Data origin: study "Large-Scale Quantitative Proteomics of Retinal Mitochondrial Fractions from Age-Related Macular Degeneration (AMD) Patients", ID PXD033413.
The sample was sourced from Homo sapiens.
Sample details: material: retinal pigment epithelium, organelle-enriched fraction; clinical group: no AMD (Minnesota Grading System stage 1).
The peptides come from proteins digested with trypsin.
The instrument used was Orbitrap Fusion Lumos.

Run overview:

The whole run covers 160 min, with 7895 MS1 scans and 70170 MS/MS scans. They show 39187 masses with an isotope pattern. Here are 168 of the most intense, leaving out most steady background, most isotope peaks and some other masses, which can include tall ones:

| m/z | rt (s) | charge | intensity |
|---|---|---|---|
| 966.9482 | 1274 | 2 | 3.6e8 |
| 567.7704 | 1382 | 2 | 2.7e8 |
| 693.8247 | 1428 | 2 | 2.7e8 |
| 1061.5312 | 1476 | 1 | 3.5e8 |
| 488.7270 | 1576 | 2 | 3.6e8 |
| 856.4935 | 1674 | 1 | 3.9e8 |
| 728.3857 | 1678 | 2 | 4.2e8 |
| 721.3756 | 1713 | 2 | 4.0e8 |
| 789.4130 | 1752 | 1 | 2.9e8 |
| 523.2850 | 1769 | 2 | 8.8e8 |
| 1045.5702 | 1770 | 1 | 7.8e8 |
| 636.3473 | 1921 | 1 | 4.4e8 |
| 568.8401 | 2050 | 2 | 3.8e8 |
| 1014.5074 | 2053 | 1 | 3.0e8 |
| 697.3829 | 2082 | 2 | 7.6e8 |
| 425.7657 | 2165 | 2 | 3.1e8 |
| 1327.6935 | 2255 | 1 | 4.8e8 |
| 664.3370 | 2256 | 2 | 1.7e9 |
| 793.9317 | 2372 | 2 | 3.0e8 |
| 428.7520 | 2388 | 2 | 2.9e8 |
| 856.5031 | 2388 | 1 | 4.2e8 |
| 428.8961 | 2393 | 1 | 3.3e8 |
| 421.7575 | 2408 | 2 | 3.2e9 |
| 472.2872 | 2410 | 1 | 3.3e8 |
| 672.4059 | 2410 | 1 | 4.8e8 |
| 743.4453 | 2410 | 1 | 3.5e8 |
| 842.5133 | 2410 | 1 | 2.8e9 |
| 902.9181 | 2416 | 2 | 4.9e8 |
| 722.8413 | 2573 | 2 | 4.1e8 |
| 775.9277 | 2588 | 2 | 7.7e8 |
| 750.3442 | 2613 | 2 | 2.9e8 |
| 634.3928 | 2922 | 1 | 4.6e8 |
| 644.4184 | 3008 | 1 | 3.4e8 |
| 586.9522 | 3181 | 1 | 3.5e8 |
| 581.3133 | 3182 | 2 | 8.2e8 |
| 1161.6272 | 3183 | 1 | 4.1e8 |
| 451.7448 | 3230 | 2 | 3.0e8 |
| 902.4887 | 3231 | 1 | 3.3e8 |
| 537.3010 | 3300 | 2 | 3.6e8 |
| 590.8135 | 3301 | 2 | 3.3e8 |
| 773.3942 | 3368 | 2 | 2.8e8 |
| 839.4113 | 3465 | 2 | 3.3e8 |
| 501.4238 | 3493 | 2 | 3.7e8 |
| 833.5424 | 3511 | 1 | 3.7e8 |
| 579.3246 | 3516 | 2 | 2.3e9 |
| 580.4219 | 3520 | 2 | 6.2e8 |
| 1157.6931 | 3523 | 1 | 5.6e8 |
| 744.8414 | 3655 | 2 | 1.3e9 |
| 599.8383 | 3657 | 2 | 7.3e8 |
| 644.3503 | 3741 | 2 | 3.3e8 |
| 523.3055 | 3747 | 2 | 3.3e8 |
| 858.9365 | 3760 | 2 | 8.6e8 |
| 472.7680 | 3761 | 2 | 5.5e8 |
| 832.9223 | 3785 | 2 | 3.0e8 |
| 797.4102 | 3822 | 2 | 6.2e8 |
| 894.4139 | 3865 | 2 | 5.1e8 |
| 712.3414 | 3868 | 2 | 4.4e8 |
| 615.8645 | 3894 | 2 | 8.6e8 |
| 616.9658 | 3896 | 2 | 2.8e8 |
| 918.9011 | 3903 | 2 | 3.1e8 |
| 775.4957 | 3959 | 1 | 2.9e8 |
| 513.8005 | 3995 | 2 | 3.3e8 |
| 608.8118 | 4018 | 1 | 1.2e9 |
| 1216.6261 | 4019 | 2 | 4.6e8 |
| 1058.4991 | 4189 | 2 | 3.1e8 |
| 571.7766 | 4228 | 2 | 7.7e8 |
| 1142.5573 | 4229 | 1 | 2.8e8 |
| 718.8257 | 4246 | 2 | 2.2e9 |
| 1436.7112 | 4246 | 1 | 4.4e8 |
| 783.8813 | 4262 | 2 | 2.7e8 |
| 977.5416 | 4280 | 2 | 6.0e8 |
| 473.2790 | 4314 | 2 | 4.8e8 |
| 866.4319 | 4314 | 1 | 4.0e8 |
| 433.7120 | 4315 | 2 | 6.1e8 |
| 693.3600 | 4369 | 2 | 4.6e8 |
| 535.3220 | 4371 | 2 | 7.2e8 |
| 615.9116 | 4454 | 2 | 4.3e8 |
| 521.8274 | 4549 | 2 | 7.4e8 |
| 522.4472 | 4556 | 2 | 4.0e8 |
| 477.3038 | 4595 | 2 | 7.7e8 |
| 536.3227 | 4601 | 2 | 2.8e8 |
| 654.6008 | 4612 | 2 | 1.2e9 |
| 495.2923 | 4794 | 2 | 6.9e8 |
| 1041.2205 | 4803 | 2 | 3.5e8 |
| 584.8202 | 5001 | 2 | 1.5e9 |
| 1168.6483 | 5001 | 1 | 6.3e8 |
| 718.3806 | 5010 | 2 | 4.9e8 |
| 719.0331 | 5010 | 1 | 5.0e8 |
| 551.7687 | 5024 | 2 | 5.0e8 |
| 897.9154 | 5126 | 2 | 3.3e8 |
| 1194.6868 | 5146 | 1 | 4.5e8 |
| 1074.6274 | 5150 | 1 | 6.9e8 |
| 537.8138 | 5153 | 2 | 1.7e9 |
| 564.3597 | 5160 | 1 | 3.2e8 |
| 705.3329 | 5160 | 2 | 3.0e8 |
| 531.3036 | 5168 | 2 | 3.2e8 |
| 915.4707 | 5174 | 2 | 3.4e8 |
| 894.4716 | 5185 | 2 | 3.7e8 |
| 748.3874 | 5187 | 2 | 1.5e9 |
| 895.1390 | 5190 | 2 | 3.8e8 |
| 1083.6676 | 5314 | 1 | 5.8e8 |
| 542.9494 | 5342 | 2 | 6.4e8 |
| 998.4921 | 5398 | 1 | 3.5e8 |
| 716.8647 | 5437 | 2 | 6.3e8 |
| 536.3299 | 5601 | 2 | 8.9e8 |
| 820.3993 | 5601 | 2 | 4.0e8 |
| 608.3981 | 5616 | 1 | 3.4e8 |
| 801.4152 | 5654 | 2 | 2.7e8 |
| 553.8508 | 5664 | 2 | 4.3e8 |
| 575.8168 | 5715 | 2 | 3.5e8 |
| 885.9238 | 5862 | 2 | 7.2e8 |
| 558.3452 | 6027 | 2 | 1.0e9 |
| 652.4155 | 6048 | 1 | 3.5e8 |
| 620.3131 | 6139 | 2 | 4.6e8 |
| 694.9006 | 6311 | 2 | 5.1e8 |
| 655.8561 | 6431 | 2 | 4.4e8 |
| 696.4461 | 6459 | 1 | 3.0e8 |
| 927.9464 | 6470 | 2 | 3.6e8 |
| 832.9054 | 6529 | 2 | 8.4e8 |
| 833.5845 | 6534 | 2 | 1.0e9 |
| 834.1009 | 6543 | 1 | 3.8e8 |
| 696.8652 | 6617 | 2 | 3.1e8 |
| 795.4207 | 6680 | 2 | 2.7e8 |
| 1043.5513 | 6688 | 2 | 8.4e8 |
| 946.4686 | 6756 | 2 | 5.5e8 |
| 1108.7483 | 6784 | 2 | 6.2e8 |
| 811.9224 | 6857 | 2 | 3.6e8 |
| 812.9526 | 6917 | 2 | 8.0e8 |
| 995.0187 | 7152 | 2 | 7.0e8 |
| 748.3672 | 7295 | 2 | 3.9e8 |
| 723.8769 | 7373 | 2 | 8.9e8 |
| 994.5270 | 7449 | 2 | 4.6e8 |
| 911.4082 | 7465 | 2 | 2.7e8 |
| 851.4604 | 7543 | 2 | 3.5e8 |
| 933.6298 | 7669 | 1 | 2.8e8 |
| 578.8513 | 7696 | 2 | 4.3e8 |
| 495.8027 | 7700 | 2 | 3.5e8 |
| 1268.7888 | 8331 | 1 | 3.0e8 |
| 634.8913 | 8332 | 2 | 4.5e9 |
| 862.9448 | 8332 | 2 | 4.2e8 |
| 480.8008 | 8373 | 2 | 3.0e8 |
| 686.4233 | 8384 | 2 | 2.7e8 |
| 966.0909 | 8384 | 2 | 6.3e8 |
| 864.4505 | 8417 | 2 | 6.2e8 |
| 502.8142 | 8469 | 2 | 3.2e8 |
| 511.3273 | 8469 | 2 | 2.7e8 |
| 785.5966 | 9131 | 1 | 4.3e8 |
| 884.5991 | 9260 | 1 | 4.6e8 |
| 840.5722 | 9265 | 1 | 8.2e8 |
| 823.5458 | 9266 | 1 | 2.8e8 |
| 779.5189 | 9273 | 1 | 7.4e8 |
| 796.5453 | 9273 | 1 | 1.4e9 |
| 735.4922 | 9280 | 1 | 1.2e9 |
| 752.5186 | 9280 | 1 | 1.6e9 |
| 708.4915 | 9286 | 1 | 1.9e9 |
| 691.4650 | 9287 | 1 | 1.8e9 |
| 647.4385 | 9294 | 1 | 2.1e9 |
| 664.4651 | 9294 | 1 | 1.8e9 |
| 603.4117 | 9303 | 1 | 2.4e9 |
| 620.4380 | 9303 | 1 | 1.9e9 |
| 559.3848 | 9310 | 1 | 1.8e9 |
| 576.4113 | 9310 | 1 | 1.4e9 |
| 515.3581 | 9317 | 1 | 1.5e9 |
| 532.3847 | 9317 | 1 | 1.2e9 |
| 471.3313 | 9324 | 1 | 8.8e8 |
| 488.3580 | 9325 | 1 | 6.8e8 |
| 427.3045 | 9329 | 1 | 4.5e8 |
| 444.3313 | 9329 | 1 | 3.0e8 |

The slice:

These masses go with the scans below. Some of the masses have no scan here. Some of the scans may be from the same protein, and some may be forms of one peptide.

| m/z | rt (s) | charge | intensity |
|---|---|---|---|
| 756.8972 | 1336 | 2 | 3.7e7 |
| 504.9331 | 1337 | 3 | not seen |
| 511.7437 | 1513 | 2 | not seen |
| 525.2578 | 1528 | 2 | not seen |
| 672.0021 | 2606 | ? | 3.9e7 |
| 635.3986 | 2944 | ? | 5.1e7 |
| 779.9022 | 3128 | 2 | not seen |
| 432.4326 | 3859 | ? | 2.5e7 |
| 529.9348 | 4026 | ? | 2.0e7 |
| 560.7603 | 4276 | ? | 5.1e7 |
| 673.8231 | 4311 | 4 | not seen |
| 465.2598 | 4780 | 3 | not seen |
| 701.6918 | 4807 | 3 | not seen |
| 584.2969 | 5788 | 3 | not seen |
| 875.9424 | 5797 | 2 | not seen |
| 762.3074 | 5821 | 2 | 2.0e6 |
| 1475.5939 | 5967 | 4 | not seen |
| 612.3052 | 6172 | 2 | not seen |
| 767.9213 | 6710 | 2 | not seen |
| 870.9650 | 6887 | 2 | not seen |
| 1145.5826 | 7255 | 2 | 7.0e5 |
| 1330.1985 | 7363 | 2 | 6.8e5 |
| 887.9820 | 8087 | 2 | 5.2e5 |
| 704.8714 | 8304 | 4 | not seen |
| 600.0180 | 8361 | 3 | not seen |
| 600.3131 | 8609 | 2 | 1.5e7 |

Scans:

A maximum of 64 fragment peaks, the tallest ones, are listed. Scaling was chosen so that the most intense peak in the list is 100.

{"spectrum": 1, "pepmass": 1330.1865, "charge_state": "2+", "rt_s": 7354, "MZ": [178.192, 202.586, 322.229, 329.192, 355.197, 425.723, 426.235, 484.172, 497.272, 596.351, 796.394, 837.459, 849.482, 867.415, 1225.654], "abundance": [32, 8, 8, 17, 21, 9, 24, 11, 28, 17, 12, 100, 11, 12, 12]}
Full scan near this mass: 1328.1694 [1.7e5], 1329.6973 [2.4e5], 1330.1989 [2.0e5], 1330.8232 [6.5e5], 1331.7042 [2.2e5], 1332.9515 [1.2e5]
Matches:
  (+42.01)-AAAVAAPLAAGGEEAAATTSVPGSPGLPGR, 90%
Protein: Leucine-rich repeat and calponin homology domain-containing protein 4 (LRCH4, O75427)
Peak labels: 329.192: y3+, 596.351: y6+, 837.459: y9+, 1225.654: y13+, 355.197: b4+, 426.235: b5+, 497.272: b6+, 849.482: b10+

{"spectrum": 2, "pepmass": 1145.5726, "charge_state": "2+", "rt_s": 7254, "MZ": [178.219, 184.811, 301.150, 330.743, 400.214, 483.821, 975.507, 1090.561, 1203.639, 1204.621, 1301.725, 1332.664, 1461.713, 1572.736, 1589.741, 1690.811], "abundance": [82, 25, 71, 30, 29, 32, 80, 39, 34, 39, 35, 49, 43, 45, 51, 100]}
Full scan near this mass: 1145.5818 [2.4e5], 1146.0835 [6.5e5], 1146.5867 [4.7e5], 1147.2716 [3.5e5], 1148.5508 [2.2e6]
Matches:
  SVNVSLTQEELDSGLDELSVR, 90%
Protein: PALM2-AKAP2 fusion protein (PALM2AKAP2, Q9Y2D5)
Peak labels: 975.507: y9+, 1203.639: y11+, 1332.664: y12+, 1461.713: y13+, 1589.741: y14+, 1690.811: y15+, 301.150: b3+, 400.214: b4+, 1572.736: y14-NH3+

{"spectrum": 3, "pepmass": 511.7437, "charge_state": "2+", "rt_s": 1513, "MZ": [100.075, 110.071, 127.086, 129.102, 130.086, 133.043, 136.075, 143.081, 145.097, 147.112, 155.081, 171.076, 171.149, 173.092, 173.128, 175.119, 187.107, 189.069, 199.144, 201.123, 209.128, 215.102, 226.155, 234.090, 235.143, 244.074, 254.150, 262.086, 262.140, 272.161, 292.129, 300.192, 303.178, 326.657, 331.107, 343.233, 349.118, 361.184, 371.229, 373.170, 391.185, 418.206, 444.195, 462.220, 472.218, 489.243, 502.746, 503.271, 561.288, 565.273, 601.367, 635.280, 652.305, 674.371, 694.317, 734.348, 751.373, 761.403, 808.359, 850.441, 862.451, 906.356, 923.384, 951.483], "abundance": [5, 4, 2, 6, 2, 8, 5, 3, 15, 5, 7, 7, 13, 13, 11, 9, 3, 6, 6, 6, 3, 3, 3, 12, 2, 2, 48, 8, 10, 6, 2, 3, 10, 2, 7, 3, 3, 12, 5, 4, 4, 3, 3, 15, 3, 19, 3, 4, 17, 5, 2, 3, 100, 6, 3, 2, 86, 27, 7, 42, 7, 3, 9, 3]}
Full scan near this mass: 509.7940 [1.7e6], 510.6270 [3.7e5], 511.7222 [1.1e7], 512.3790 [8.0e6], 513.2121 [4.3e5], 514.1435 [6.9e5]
Matches:
  C(+57.02)TSIVAEDK, 99%
Protein: Acid ceramidase (ASAH1, Q13510)
Peak labels: 147.112: y1+, 262.140: y2+, 391.185: y3+, 462.220: y4+, 561.288: y5+, 674.371: y6+, 761.403: y7+, 862.451: y8+, 262.086: b2+, 349.118: b3+, 129.102: y1-H2O+, 130.086: y1-NH3+, 373.170: y3-H2O+, 244.074: b2-H2O+, 331.107: b3-H2O+, 444.195: b4-H2O+, 133.043: a1+, 234.090: a2+, 300.192: internal-SIV, 371.229: internal-SIVA

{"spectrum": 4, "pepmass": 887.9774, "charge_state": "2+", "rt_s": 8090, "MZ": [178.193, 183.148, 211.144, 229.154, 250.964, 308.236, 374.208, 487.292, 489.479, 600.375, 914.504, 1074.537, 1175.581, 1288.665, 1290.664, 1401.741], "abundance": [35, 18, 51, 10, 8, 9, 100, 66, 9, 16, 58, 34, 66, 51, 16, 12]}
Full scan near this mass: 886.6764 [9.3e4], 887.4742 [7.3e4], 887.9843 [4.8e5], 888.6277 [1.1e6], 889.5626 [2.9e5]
Matches: not identified

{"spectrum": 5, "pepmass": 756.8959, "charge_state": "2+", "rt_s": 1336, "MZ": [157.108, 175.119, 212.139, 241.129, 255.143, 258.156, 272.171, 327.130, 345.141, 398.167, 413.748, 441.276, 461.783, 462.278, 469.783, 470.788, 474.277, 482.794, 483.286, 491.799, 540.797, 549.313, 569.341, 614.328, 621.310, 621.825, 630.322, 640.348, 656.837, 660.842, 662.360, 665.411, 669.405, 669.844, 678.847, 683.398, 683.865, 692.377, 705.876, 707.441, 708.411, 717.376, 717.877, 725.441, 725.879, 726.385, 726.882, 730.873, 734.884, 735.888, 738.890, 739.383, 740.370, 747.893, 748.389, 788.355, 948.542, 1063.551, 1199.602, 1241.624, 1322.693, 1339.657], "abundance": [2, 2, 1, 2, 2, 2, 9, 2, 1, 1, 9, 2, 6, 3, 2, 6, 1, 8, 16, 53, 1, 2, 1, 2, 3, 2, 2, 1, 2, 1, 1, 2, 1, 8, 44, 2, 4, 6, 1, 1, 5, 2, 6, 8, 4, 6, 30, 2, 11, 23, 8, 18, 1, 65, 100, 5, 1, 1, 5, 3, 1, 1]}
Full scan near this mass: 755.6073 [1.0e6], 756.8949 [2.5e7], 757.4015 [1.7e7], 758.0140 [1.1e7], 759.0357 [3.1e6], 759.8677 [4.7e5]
Matches:
  ESAGADTRPTVRPR, 99%
Protein: NADH dehydrogenase [ubiquinone] iron-sulfur protein 3, mitochondrial (NDUFS3, O75489)
Peak labels: 175.119: y1+, 272.171: y2+, 725.441: y6+, 441.276: y7++, 491.799: y8++, 549.313: y9++, 692.377: y13++, 345.141: b4+, 788.355: b8+, 1241.624: b12+, 621.310: b12++, 669.844: b13++, 157.108: y1-H2O+, 255.143: y2-NH3+, 708.411: y6-NH3+, 482.794: y8-H2O++, 483.286: y8-NH3++, 540.797: y9-NH3++, 640.348: y12-NH3++, 683.865: y13-NH3++, 327.130: b4-H2O+, 398.167: b5-H2O+, 660.842: b13-H2O++, 747.893: parent-H2O++, 748.389: parent-NH3++, 258.156: internal-TR

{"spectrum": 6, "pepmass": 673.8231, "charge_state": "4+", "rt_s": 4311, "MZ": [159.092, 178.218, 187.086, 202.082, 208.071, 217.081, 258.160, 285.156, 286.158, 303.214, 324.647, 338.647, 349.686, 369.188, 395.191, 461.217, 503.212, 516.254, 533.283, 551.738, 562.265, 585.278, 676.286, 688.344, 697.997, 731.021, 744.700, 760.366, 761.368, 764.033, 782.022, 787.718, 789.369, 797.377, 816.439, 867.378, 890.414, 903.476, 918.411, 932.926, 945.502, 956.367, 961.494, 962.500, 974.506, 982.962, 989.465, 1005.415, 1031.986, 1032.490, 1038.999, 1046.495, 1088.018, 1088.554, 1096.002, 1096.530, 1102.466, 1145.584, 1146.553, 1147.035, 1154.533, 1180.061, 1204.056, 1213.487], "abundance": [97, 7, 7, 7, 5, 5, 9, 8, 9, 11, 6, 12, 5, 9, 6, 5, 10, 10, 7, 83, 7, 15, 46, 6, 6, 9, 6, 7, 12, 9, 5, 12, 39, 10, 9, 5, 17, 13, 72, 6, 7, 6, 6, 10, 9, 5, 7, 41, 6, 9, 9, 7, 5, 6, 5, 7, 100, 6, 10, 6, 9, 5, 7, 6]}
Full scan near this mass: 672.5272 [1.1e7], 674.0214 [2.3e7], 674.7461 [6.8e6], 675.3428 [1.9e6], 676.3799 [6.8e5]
Matches:
  AKYGEHEASPDNGQNEFSDIIKSR, 25%
Peak labels: 688.344: y12-H2O++

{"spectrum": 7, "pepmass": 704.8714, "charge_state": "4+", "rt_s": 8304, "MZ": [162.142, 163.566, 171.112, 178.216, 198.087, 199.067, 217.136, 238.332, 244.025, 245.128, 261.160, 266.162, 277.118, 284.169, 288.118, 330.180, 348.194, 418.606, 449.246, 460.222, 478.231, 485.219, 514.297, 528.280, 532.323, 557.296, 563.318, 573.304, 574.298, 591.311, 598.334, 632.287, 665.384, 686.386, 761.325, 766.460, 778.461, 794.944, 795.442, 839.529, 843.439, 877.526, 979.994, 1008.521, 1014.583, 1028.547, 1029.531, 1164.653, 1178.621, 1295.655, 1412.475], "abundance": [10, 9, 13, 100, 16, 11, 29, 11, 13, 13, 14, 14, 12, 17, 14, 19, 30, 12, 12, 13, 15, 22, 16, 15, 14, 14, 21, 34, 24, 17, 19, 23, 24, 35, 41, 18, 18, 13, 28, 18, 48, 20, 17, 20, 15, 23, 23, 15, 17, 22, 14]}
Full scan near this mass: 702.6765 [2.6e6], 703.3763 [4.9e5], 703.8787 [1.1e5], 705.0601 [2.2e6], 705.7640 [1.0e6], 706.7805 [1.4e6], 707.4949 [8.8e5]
Matches: no reliable match
Seems to contain ions of: C(+57.02)GPGLFEVGSEPFYHLFDGQALLHK (4+), giving 485.219: b5+, 632.287: b6+, 761.325: b7+, 766.460: y7+, 1028.547: y9+

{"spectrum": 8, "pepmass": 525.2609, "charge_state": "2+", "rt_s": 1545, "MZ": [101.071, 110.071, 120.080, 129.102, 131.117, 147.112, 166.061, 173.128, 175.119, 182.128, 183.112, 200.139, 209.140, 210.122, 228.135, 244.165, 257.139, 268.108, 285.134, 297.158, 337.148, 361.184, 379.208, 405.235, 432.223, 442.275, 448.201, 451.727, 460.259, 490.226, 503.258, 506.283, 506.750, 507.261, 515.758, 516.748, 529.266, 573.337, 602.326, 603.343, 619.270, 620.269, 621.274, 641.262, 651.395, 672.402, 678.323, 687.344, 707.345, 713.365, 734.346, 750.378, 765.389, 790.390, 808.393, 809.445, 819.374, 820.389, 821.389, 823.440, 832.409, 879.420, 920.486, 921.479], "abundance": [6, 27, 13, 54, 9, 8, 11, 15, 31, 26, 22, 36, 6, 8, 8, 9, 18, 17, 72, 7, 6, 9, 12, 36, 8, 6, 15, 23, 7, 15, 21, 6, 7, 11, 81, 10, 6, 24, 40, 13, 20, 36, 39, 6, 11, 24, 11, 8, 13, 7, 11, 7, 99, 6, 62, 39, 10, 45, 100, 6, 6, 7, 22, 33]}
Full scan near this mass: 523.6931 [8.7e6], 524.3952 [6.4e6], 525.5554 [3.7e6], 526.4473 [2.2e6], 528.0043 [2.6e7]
Matches:
  FHYVAAGER, 99%
Protein: Epoxide hydrolase 4 (EPHX4, Q8IUS5)
Peak labels: 175.119: y1+, 361.184: y3+, 432.223: y4+, 503.258: y5+, 602.326: y6+, 765.389: y7+, 451.727: y8++, 285.134: b2+, 448.201: b3+, 257.139: a2+, 516.748: parent-NH3++, 110.071: imm. H, 120.080: imm. F

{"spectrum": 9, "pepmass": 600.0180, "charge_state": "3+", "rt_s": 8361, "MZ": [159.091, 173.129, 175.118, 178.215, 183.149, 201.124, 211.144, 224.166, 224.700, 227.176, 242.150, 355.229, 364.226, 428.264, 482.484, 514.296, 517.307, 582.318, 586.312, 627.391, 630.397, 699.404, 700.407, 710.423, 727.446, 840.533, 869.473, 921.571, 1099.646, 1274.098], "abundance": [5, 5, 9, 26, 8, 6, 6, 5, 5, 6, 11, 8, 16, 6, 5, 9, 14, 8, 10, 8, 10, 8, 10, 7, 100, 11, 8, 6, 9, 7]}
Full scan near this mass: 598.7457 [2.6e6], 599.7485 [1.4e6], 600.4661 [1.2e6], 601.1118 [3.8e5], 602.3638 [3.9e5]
Matches:
  LSLSNAISTALPLTQLR, 99%
Protein: Cytoplasmic dynein 1 heavy chain 1 (DYNC1H1, Q14204)
Peak labels: 175.118: y1+, 517.307: y4+, 630.397: y5+, 727.446: y6+, 364.226: y6++, 840.533: y7+, 1099.646: y10+, 201.124: b2+, 586.312: b6+, 699.404: b7+, 710.423: y6-NH3+, 869.473: b9-H2O+, 173.129: a2+, 183.149: internal-LP-CO, 211.144: internal-LP, 242.150: internal-QL

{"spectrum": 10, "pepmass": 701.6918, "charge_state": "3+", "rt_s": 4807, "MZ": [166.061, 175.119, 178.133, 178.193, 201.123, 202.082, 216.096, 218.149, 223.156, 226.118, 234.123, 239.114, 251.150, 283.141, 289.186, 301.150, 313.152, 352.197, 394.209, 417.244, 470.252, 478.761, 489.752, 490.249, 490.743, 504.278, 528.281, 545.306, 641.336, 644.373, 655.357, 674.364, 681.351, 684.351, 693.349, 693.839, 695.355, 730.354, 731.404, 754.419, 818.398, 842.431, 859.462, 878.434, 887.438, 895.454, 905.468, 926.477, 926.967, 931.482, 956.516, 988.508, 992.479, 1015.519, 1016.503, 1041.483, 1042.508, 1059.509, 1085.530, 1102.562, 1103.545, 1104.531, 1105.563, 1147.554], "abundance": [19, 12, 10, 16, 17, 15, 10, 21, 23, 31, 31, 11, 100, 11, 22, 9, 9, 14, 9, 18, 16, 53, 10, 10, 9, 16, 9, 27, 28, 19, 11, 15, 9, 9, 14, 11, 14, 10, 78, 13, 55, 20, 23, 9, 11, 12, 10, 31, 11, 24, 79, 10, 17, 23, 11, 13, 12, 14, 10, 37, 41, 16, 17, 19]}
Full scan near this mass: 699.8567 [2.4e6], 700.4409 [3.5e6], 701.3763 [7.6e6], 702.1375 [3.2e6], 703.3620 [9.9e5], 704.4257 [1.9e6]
Matches:
  LHTTLLDITDPQSVQQAAK with an aluminium ion in place of three protons (+23.958 Da) (unlocalised), 90%
Protein: Retinol dehydrogenase 5 (RDH5, Q92781)
Peak labels: 218.149: y2+, 289.186: y3+, 417.244: y4+, 545.306: y5+, 644.373: y6+, 731.404: y7+, 859.462: y8+, 956.516: y9+, 478.761: y9++, 926.967: y17++, 251.150: b2+, 352.197: b3+, 818.398: b7+, 931.482: b8+, 1147.554: b10+, 730.354: b13++, 201.123: y2-NH3+, 528.281: y5-NH3+, 842.431: y8-NH3+, 470.252: y9-NH3++, 223.156: a2+, 216.096: internal-QS, 226.118: internal-PQ, 239.114: internal-HT, 313.152: internal-PQS

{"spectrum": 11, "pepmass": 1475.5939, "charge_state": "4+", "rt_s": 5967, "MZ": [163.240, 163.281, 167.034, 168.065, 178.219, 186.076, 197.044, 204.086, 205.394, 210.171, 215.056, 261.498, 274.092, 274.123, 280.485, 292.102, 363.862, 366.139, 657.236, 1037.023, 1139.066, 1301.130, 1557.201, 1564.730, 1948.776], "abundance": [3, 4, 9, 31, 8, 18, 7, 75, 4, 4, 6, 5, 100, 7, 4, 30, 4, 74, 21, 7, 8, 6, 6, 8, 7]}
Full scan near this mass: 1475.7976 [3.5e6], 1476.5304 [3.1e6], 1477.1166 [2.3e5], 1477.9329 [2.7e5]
Matches: unidentified

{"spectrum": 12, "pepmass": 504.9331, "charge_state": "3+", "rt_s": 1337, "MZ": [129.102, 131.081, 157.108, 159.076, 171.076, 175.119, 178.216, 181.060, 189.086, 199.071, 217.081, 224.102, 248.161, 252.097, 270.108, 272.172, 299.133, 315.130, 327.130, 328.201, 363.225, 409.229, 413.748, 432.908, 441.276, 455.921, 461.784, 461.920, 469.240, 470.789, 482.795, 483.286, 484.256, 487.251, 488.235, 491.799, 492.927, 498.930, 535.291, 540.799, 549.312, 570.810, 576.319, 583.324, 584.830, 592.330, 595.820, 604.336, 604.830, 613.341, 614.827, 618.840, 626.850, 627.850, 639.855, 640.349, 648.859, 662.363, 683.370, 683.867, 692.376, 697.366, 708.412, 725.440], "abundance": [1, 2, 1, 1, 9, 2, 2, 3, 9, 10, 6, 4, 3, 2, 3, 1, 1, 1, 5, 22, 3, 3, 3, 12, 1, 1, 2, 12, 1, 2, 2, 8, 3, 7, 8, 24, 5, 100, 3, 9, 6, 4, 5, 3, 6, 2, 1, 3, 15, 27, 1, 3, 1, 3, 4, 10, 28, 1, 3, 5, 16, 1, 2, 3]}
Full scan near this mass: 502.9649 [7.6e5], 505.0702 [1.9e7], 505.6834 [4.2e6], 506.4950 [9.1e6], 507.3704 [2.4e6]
The same neutral mass as scan 5, at another charge and at about the same time. Shared peaks include that scan's y1+, y2+, y6+, y7++, y8++, y9++ and y13++.
Matches:
  ESAGADTRPTVRPR, 99%
Protein: NADH dehydrogenase [ubiquinone] iron-sulfur protein 3, mitochondrial (NDUFS3, O75489)
Peak labels: 175.119: y1+, 272.172: y2+, 725.440: y6+, 363.225: y6++, 441.276: y7++, 491.799: y8++, 549.312: y9++, 584.830: y10++, 613.341: y11++, 409.229: y11+++, 648.859: y12++, 432.908: y12+++, 692.376: y13++, 461.920: y13+++, 217.081: b2+, 157.108: y1-H2O+, 708.412: y6-NH3+, 482.795: y8-H2O++, 483.286: y8-NH3++, 540.799: y9-NH3++, 576.319: y10-NH3++, 604.336: y11-H2O++, 604.830: y11-NH3++, 639.855: y12-H2O++, 640.349: y12-NH3++, 683.370: y13-H2O++, 683.867: y13-NH3++, 199.071: b2-H2O+, 270.108: b3-H2O+, 327.130: b4-H2O+, 189.086: a2+, 498.930: parent-H2O+++, 131.081: internal-SA-CO, 159.076: internal-SA, 315.130: internal-AGAD

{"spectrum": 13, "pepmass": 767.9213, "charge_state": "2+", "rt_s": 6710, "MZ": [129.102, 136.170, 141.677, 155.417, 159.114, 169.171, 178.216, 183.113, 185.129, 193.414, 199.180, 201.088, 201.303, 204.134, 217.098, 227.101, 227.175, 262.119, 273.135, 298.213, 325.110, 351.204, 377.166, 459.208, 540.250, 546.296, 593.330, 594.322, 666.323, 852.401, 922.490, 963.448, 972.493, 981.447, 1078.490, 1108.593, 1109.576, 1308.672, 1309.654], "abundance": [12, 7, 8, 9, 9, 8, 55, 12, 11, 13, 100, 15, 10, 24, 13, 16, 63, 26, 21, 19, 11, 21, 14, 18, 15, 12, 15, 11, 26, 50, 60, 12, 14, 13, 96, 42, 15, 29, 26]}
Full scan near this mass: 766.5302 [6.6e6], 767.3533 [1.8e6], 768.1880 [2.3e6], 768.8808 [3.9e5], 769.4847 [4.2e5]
Matches:
  LLAESVTEVEIFGK, 99%
Protein: Cytoplasmic dynein 1 heavy chain 1 (DYNC1H1, Q14204)
Peak labels: 204.134: y2+, 351.204: y3+, 593.330: y5+, 922.490: y8+, 1108.593: y10+, 1308.672: y12+, 227.175: b2+, 298.213: b3+, 129.102: y1-H2O+, 199.180: a2+, 459.208: internal-TEVE

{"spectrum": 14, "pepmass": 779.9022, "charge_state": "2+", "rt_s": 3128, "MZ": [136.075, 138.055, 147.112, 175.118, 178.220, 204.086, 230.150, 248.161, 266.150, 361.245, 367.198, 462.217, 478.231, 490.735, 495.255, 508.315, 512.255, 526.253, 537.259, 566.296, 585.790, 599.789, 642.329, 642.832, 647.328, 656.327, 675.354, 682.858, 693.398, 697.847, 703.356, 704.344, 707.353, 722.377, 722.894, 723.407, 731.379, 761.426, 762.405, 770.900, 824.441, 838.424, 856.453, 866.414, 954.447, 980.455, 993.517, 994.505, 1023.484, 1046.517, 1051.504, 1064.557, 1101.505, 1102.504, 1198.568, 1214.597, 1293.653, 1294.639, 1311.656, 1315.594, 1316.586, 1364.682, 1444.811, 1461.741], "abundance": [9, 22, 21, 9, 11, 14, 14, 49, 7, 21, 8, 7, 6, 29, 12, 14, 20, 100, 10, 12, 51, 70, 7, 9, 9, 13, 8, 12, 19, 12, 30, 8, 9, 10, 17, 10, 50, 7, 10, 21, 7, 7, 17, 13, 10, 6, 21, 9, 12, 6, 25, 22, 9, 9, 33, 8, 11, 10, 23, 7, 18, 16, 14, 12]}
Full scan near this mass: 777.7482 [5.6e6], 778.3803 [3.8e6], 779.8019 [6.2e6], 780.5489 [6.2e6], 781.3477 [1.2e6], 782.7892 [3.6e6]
Matches:
  PPATQAHYGGAFLTK, 99%
Protein: Retinol dehydrogenase 5 (RDH5, Q92781)
Peak labels: 147.112: y1+, 248.161: y2+, 361.245: y3+, 508.315: y4+, 693.398: y7+, 856.453: y8+, 993.517: y9+, 1064.557: y10+, 1293.653: y12+, 647.328: y12++, 1364.682: y13+, 682.858: y13++, 1461.741: y14+, 731.379: y14++, 266.150: b3+, 367.198: b4+, 495.255: b5+, 566.296: b6+, 703.356: b7+, 866.414: b8+, 462.217: b9++, 980.455: b10+, 490.735: b10++, 1051.504: b11+, 526.253: b11++, 1198.568: b12+, 599.789: b12++, 1311.656: b13+, 656.327: b13++, 230.150: y2-H2O+, 722.377: y14-H2O++, 478.231: b5-NH3+, 1294.639: b13-NH3+, 697.847: b14-H2O++, 675.354: a7+, 838.424: a8+, 770.900: parent-H2O++, 136.075: imm. Y

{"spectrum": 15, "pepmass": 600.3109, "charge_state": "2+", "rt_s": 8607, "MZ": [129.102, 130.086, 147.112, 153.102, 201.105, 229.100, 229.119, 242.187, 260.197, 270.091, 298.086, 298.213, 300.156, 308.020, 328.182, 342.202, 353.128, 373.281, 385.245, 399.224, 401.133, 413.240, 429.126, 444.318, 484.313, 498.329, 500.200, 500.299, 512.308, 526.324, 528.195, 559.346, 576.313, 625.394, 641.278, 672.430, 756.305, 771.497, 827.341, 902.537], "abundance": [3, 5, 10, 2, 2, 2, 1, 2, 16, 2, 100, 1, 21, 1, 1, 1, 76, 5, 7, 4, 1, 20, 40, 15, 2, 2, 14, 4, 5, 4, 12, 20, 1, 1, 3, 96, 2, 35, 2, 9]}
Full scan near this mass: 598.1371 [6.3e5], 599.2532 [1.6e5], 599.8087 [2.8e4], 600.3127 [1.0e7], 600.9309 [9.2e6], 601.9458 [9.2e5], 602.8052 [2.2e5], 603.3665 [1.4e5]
Matches:
  C(+39.99)GPMVLDALIK, 75%
Protein: Succinate dehydrogenase [ubiquinone] iron-sulfur subunit, mitochondrial (SDHB, P21912), if the peptide is right
Peak labels: 147.112: y1+, 260.197: y2+, 373.281: y3+, 444.318: y4+, 559.346: y5+, 672.430: y6+, 771.497: y7+, 902.537: y8+, 500.299: y9++, 298.086: b3+, 429.126: b4+, 528.195: b5+, 641.278: b6+, 756.305: b7+, 827.341: b8+, 129.102: y1-H2O+, 130.086: y1-NH3+, 242.187: y2-H2O+, 270.091: a3+, 401.133: a4+, 500.200: a5+, 201.105: internal-PM-CO, 229.100: internal-PM, 229.119: internal-LD, 298.213: internal-ALI, 300.156: internal-LDA, 399.224: internal-VLDA, 413.240: internal-LDAL

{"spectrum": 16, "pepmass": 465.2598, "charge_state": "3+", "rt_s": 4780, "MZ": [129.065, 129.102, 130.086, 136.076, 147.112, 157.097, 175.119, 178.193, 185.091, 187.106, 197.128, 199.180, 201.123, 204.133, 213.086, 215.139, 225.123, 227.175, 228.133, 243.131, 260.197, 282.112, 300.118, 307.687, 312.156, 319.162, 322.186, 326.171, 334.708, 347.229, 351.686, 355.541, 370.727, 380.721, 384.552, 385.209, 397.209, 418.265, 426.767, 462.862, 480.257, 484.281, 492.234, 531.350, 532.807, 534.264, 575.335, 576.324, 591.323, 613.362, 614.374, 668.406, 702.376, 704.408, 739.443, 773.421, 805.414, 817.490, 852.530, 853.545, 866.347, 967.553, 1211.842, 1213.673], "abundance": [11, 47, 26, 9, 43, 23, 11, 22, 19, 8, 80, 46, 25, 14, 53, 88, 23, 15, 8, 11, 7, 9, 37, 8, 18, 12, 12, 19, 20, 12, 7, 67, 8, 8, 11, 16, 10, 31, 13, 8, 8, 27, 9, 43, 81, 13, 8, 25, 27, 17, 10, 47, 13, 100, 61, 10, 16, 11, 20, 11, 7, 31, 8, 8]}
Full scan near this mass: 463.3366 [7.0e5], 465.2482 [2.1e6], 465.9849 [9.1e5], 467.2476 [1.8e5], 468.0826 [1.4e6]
Matches:
  ELSPDIAHLASLK, 99%
Protein: Leucine-rich repeat-containing protein 47 (LRRC47, Q8N1G4)
Peak labels: 147.112: y1+, 260.197: y2+, 347.229: y3+, 418.265: y4+, 531.350: y5+, 668.406: y6+, 334.708: y6++, 739.443: y7+, 852.530: y8+, 426.767: y8++, 967.553: y9+, 484.281: y9++, 532.807: y10++, 355.541: y10+++, 576.324: y11++, 384.552: y11+++, 243.131: b2+, 129.102: y1-H2O+, 130.086: y1-NH3+, 201.123: y4-NH3++, 225.123: b2-H2O+, 312.156: b3-H2O+, 215.139: a2+, 157.097: internal-SP-CO, 185.091: internal-SP, 213.086: internal-PD, 300.118: internal-SPD, 322.186: internal-IAH, 326.171: internal-PDI, 397.209: internal-PDIA, 534.264: internal-PDIAH

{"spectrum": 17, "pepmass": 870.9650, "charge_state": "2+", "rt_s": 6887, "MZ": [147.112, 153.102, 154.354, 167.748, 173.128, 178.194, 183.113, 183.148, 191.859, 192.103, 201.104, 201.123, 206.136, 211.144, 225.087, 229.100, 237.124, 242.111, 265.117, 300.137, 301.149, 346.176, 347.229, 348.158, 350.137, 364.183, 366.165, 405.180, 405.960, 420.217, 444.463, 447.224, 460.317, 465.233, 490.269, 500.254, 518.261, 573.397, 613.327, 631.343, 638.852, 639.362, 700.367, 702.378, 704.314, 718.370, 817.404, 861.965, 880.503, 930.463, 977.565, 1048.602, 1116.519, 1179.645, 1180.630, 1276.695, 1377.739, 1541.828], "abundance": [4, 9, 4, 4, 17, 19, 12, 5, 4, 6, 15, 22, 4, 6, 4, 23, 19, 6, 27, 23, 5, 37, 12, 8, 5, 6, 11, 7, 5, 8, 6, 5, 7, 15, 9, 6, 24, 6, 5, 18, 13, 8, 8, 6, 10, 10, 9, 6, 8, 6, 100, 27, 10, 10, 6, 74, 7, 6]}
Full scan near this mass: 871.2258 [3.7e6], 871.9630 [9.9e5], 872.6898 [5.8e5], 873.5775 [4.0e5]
Matches:
  VTYTPMAPGSYLISIK, 99%
Protein: Filamin-A (FLNA, P21333)
Peak labels: 147.112: y1+, 347.229: y3+, 460.317: y4+, 573.397: y5+, 977.565: y9+, 1048.602: y10+, 1179.645: y11+, 1276.695: y12+, 638.852: y12++, 1377.739: y13+, 201.123: b2+, 364.183: b3+, 465.233: b4+, 183.113: b2-H2O+, 346.176: b3-H2O+, 447.224: b4-H2O+, 173.128: a2+, 861.965: parent-H2O++, 201.104: internal-PM-CO, 229.100: internal-PM, 237.124: internal-TY-CO, 242.111: internal-PGS, 265.117: internal-TY, 300.137: internal-PMA, 348.158: internal-TYT-H2O, 366.165: internal-TYT, 518.261: internal-PGSYL, 631.343: internal-PGSYLI

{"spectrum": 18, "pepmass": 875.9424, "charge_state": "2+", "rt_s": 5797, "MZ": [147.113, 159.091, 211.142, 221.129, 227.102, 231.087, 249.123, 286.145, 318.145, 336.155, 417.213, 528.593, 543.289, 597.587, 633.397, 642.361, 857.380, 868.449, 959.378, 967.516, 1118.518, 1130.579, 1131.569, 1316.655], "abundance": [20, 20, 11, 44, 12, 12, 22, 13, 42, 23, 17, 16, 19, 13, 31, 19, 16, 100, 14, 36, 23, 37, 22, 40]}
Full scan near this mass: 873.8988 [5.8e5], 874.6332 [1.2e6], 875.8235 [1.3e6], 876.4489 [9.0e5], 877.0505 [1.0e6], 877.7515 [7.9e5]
Matches:
  TFSVWYVPEVTGTHK, 99%
Protein: Filamin-A (FLNA, P21333)
Peak labels: 147.113: y1+, 543.289: y5+, 642.361: y6+, 868.449: y8+, 967.516: y9+, 1130.579: y10+, 1316.655: y11+, 249.123: b2+, 336.155: b3+, 318.145: b3-H2O+, 417.213: b4-H2O+, 221.129: a2+, 227.102: internal-PE, 159.091: imm. W

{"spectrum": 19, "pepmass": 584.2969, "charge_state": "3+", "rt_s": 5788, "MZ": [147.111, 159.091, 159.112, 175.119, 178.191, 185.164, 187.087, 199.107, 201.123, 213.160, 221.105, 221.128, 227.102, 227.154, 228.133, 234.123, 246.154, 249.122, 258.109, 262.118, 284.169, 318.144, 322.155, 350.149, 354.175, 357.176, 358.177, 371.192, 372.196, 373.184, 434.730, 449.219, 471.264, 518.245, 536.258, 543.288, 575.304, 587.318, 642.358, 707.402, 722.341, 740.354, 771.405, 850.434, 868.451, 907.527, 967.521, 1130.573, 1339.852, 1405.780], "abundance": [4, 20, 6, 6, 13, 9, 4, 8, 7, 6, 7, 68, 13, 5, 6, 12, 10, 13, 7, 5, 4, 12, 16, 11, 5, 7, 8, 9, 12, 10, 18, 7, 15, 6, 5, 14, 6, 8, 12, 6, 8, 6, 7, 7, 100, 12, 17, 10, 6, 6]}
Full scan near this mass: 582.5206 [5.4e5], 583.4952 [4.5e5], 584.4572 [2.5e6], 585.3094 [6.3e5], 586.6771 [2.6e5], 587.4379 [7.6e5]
The same neutral mass as scan 18, in a different charge state and at about the same time. The peaks in common include scan 18's b2+, y1+, y5+, y6+, y8+, y9+ and y10+.
Matches:
  TFSVWYVPEVTGTHK, 99%
Protein: Filamin-A (FLNA, P21333)
Peak labels: 147.111: y1+, 284.169: y2+, 543.288: y5+, 642.358: y6+, 771.405: y7+, 868.451: y8+, 434.730: y8++, 967.521: y9+, 1130.573: y10+, 249.122: b2+, 850.434: y8-H2O+, 318.144: b3-H2O+, 221.128: a2+, 199.107: internal-PE-CO, 201.123: internal-VT, 227.102: internal-PE, 322.155: internal-WY-CO, 350.149: internal-WY, 373.184: internal-SVW, 449.219: internal-VWY, 159.091: imm. W

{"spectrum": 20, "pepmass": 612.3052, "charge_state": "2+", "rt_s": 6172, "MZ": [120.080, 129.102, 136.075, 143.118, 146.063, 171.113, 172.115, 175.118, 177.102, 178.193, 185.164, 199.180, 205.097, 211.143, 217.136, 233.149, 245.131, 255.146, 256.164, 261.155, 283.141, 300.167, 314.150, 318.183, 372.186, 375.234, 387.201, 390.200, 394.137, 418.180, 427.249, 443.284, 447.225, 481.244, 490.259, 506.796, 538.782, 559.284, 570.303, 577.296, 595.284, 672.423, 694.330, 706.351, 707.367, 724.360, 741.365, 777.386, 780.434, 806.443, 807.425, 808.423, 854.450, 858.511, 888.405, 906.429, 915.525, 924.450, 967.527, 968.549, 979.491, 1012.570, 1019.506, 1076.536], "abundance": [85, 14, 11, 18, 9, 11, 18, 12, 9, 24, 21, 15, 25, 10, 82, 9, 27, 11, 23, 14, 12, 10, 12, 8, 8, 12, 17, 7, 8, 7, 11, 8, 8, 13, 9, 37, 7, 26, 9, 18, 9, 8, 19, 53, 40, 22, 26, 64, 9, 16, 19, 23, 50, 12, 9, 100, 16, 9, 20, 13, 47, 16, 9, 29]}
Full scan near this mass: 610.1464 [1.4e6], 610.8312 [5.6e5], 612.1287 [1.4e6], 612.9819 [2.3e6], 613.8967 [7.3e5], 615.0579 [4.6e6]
Matches: not identified

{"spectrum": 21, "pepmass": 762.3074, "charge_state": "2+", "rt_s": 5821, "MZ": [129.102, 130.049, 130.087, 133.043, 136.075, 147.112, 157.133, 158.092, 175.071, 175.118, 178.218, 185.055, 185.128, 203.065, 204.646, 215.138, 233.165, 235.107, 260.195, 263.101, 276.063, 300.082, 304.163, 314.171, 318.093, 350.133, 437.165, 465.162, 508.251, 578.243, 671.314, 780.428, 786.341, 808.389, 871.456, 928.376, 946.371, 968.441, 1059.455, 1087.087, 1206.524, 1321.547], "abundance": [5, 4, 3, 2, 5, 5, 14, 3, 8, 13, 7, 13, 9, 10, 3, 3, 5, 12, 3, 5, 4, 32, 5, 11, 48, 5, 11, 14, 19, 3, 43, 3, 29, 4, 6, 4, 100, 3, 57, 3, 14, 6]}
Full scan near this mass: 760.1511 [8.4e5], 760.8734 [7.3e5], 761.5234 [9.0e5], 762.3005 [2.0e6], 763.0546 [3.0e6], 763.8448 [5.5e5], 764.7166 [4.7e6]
Matches:
  DSDFLC(+57.02)DYGFER, 99%
Protein: VPS10 domain-containing receptor SorCS2 (SORCS2, Q96PQ0)
Peak labels: 175.118: y1+, 304.163: y2+, 508.251: y4+, 671.314: y5+, 786.341: y6+, 946.371: y7+, 1059.455: y8+, 1206.524: y9+, 1321.547: y10+, 203.065: b2+, 318.093: b3+, 465.162: b4+, 578.243: b5+, 158.092: y1-NH3+, 185.055: b2-H2O+, 300.082: b3-H2O+, 175.071: a2+, 437.165: a4+, 235.107: internal-DF-CO, 263.101: internal-DF, 276.063: internal-C(+57.02)D, 350.133: internal-SDF, 133.043: imm. C(cam), 136.075: imm. Y

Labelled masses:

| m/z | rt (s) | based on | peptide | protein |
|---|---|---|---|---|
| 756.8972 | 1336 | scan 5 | ESAGADTRPTVRPR | NDUFS3 |
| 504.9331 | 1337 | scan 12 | ESAGADTRPTVRPR | NDUFS3 |
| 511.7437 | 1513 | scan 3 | C(+57.02)TSIVAEDK | ASAH1 |
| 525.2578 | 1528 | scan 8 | FHYVAAGER | EPHX4 |
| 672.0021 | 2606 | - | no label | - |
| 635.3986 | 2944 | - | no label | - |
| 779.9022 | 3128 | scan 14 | PPATQAHYGGAFLTK | RDH5 |
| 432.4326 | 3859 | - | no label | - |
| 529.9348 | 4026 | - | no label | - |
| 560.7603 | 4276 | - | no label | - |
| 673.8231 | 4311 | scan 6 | AKYGEHEASPDNGQNEFSDIIKSR (only a guess) | - |
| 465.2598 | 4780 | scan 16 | ELSPDIAHLASLK | LRRC47 |
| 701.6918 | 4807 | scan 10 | LHTTLLDITDPQSVQQAAK + an aluminium ion in place of three protons (+23.958 Da) (site open) | RDH5 |
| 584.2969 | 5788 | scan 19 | TFSVWYVPEVTGTHK | FLNA |
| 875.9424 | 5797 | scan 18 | TFSVWYVPEVTGTHK | FLNA |
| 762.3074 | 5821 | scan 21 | DSDFLC(+57.02)DYGFER | SORCS2 |
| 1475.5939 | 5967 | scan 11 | no label | - |
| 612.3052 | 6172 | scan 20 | no label | - |
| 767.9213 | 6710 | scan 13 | LLAESVTEVEIFGK | DYNC1H1 |
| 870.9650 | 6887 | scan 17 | VTYTPMAPGSYLISIK | FLNA |
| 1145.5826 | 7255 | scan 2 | SVNVSLTQEELDSGLDELSVR | PALM2AKAP2 |
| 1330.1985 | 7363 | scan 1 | (+42.01)-AAAVAAPLAAGGEEAAATTSVPGSPGLPGR | LRCH4 |
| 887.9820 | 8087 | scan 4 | no label | - |
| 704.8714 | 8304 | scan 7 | no label | - |
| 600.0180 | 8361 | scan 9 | LSLSNAISTALPLTQLR | DYNC1H1 |
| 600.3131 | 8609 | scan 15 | C(+39.99)GPMVLDALIK (uncertain) | SDHB, if the peptide is right |

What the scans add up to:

- Scans 9 and 13: 2 peptides of Cytoplasmic dynein 1 heavy chain 1 (DYNC1H1, Q14204). These scans cover residues 1716-1729 and 4575-4591 of its 4646 residues.
- Scans 10 and 14: 2 peptides of Retinol dehydrogenase 5 (RDH5, Q92781). These scans cover residues 76-94 and 230-244 of its 318 residues.
- Scans 17, 18 and 19: 2 peptides of Filamin-A (FLNA, P21333). These scans cover residues 341-355 and 2485-2500 of its 2647 residues.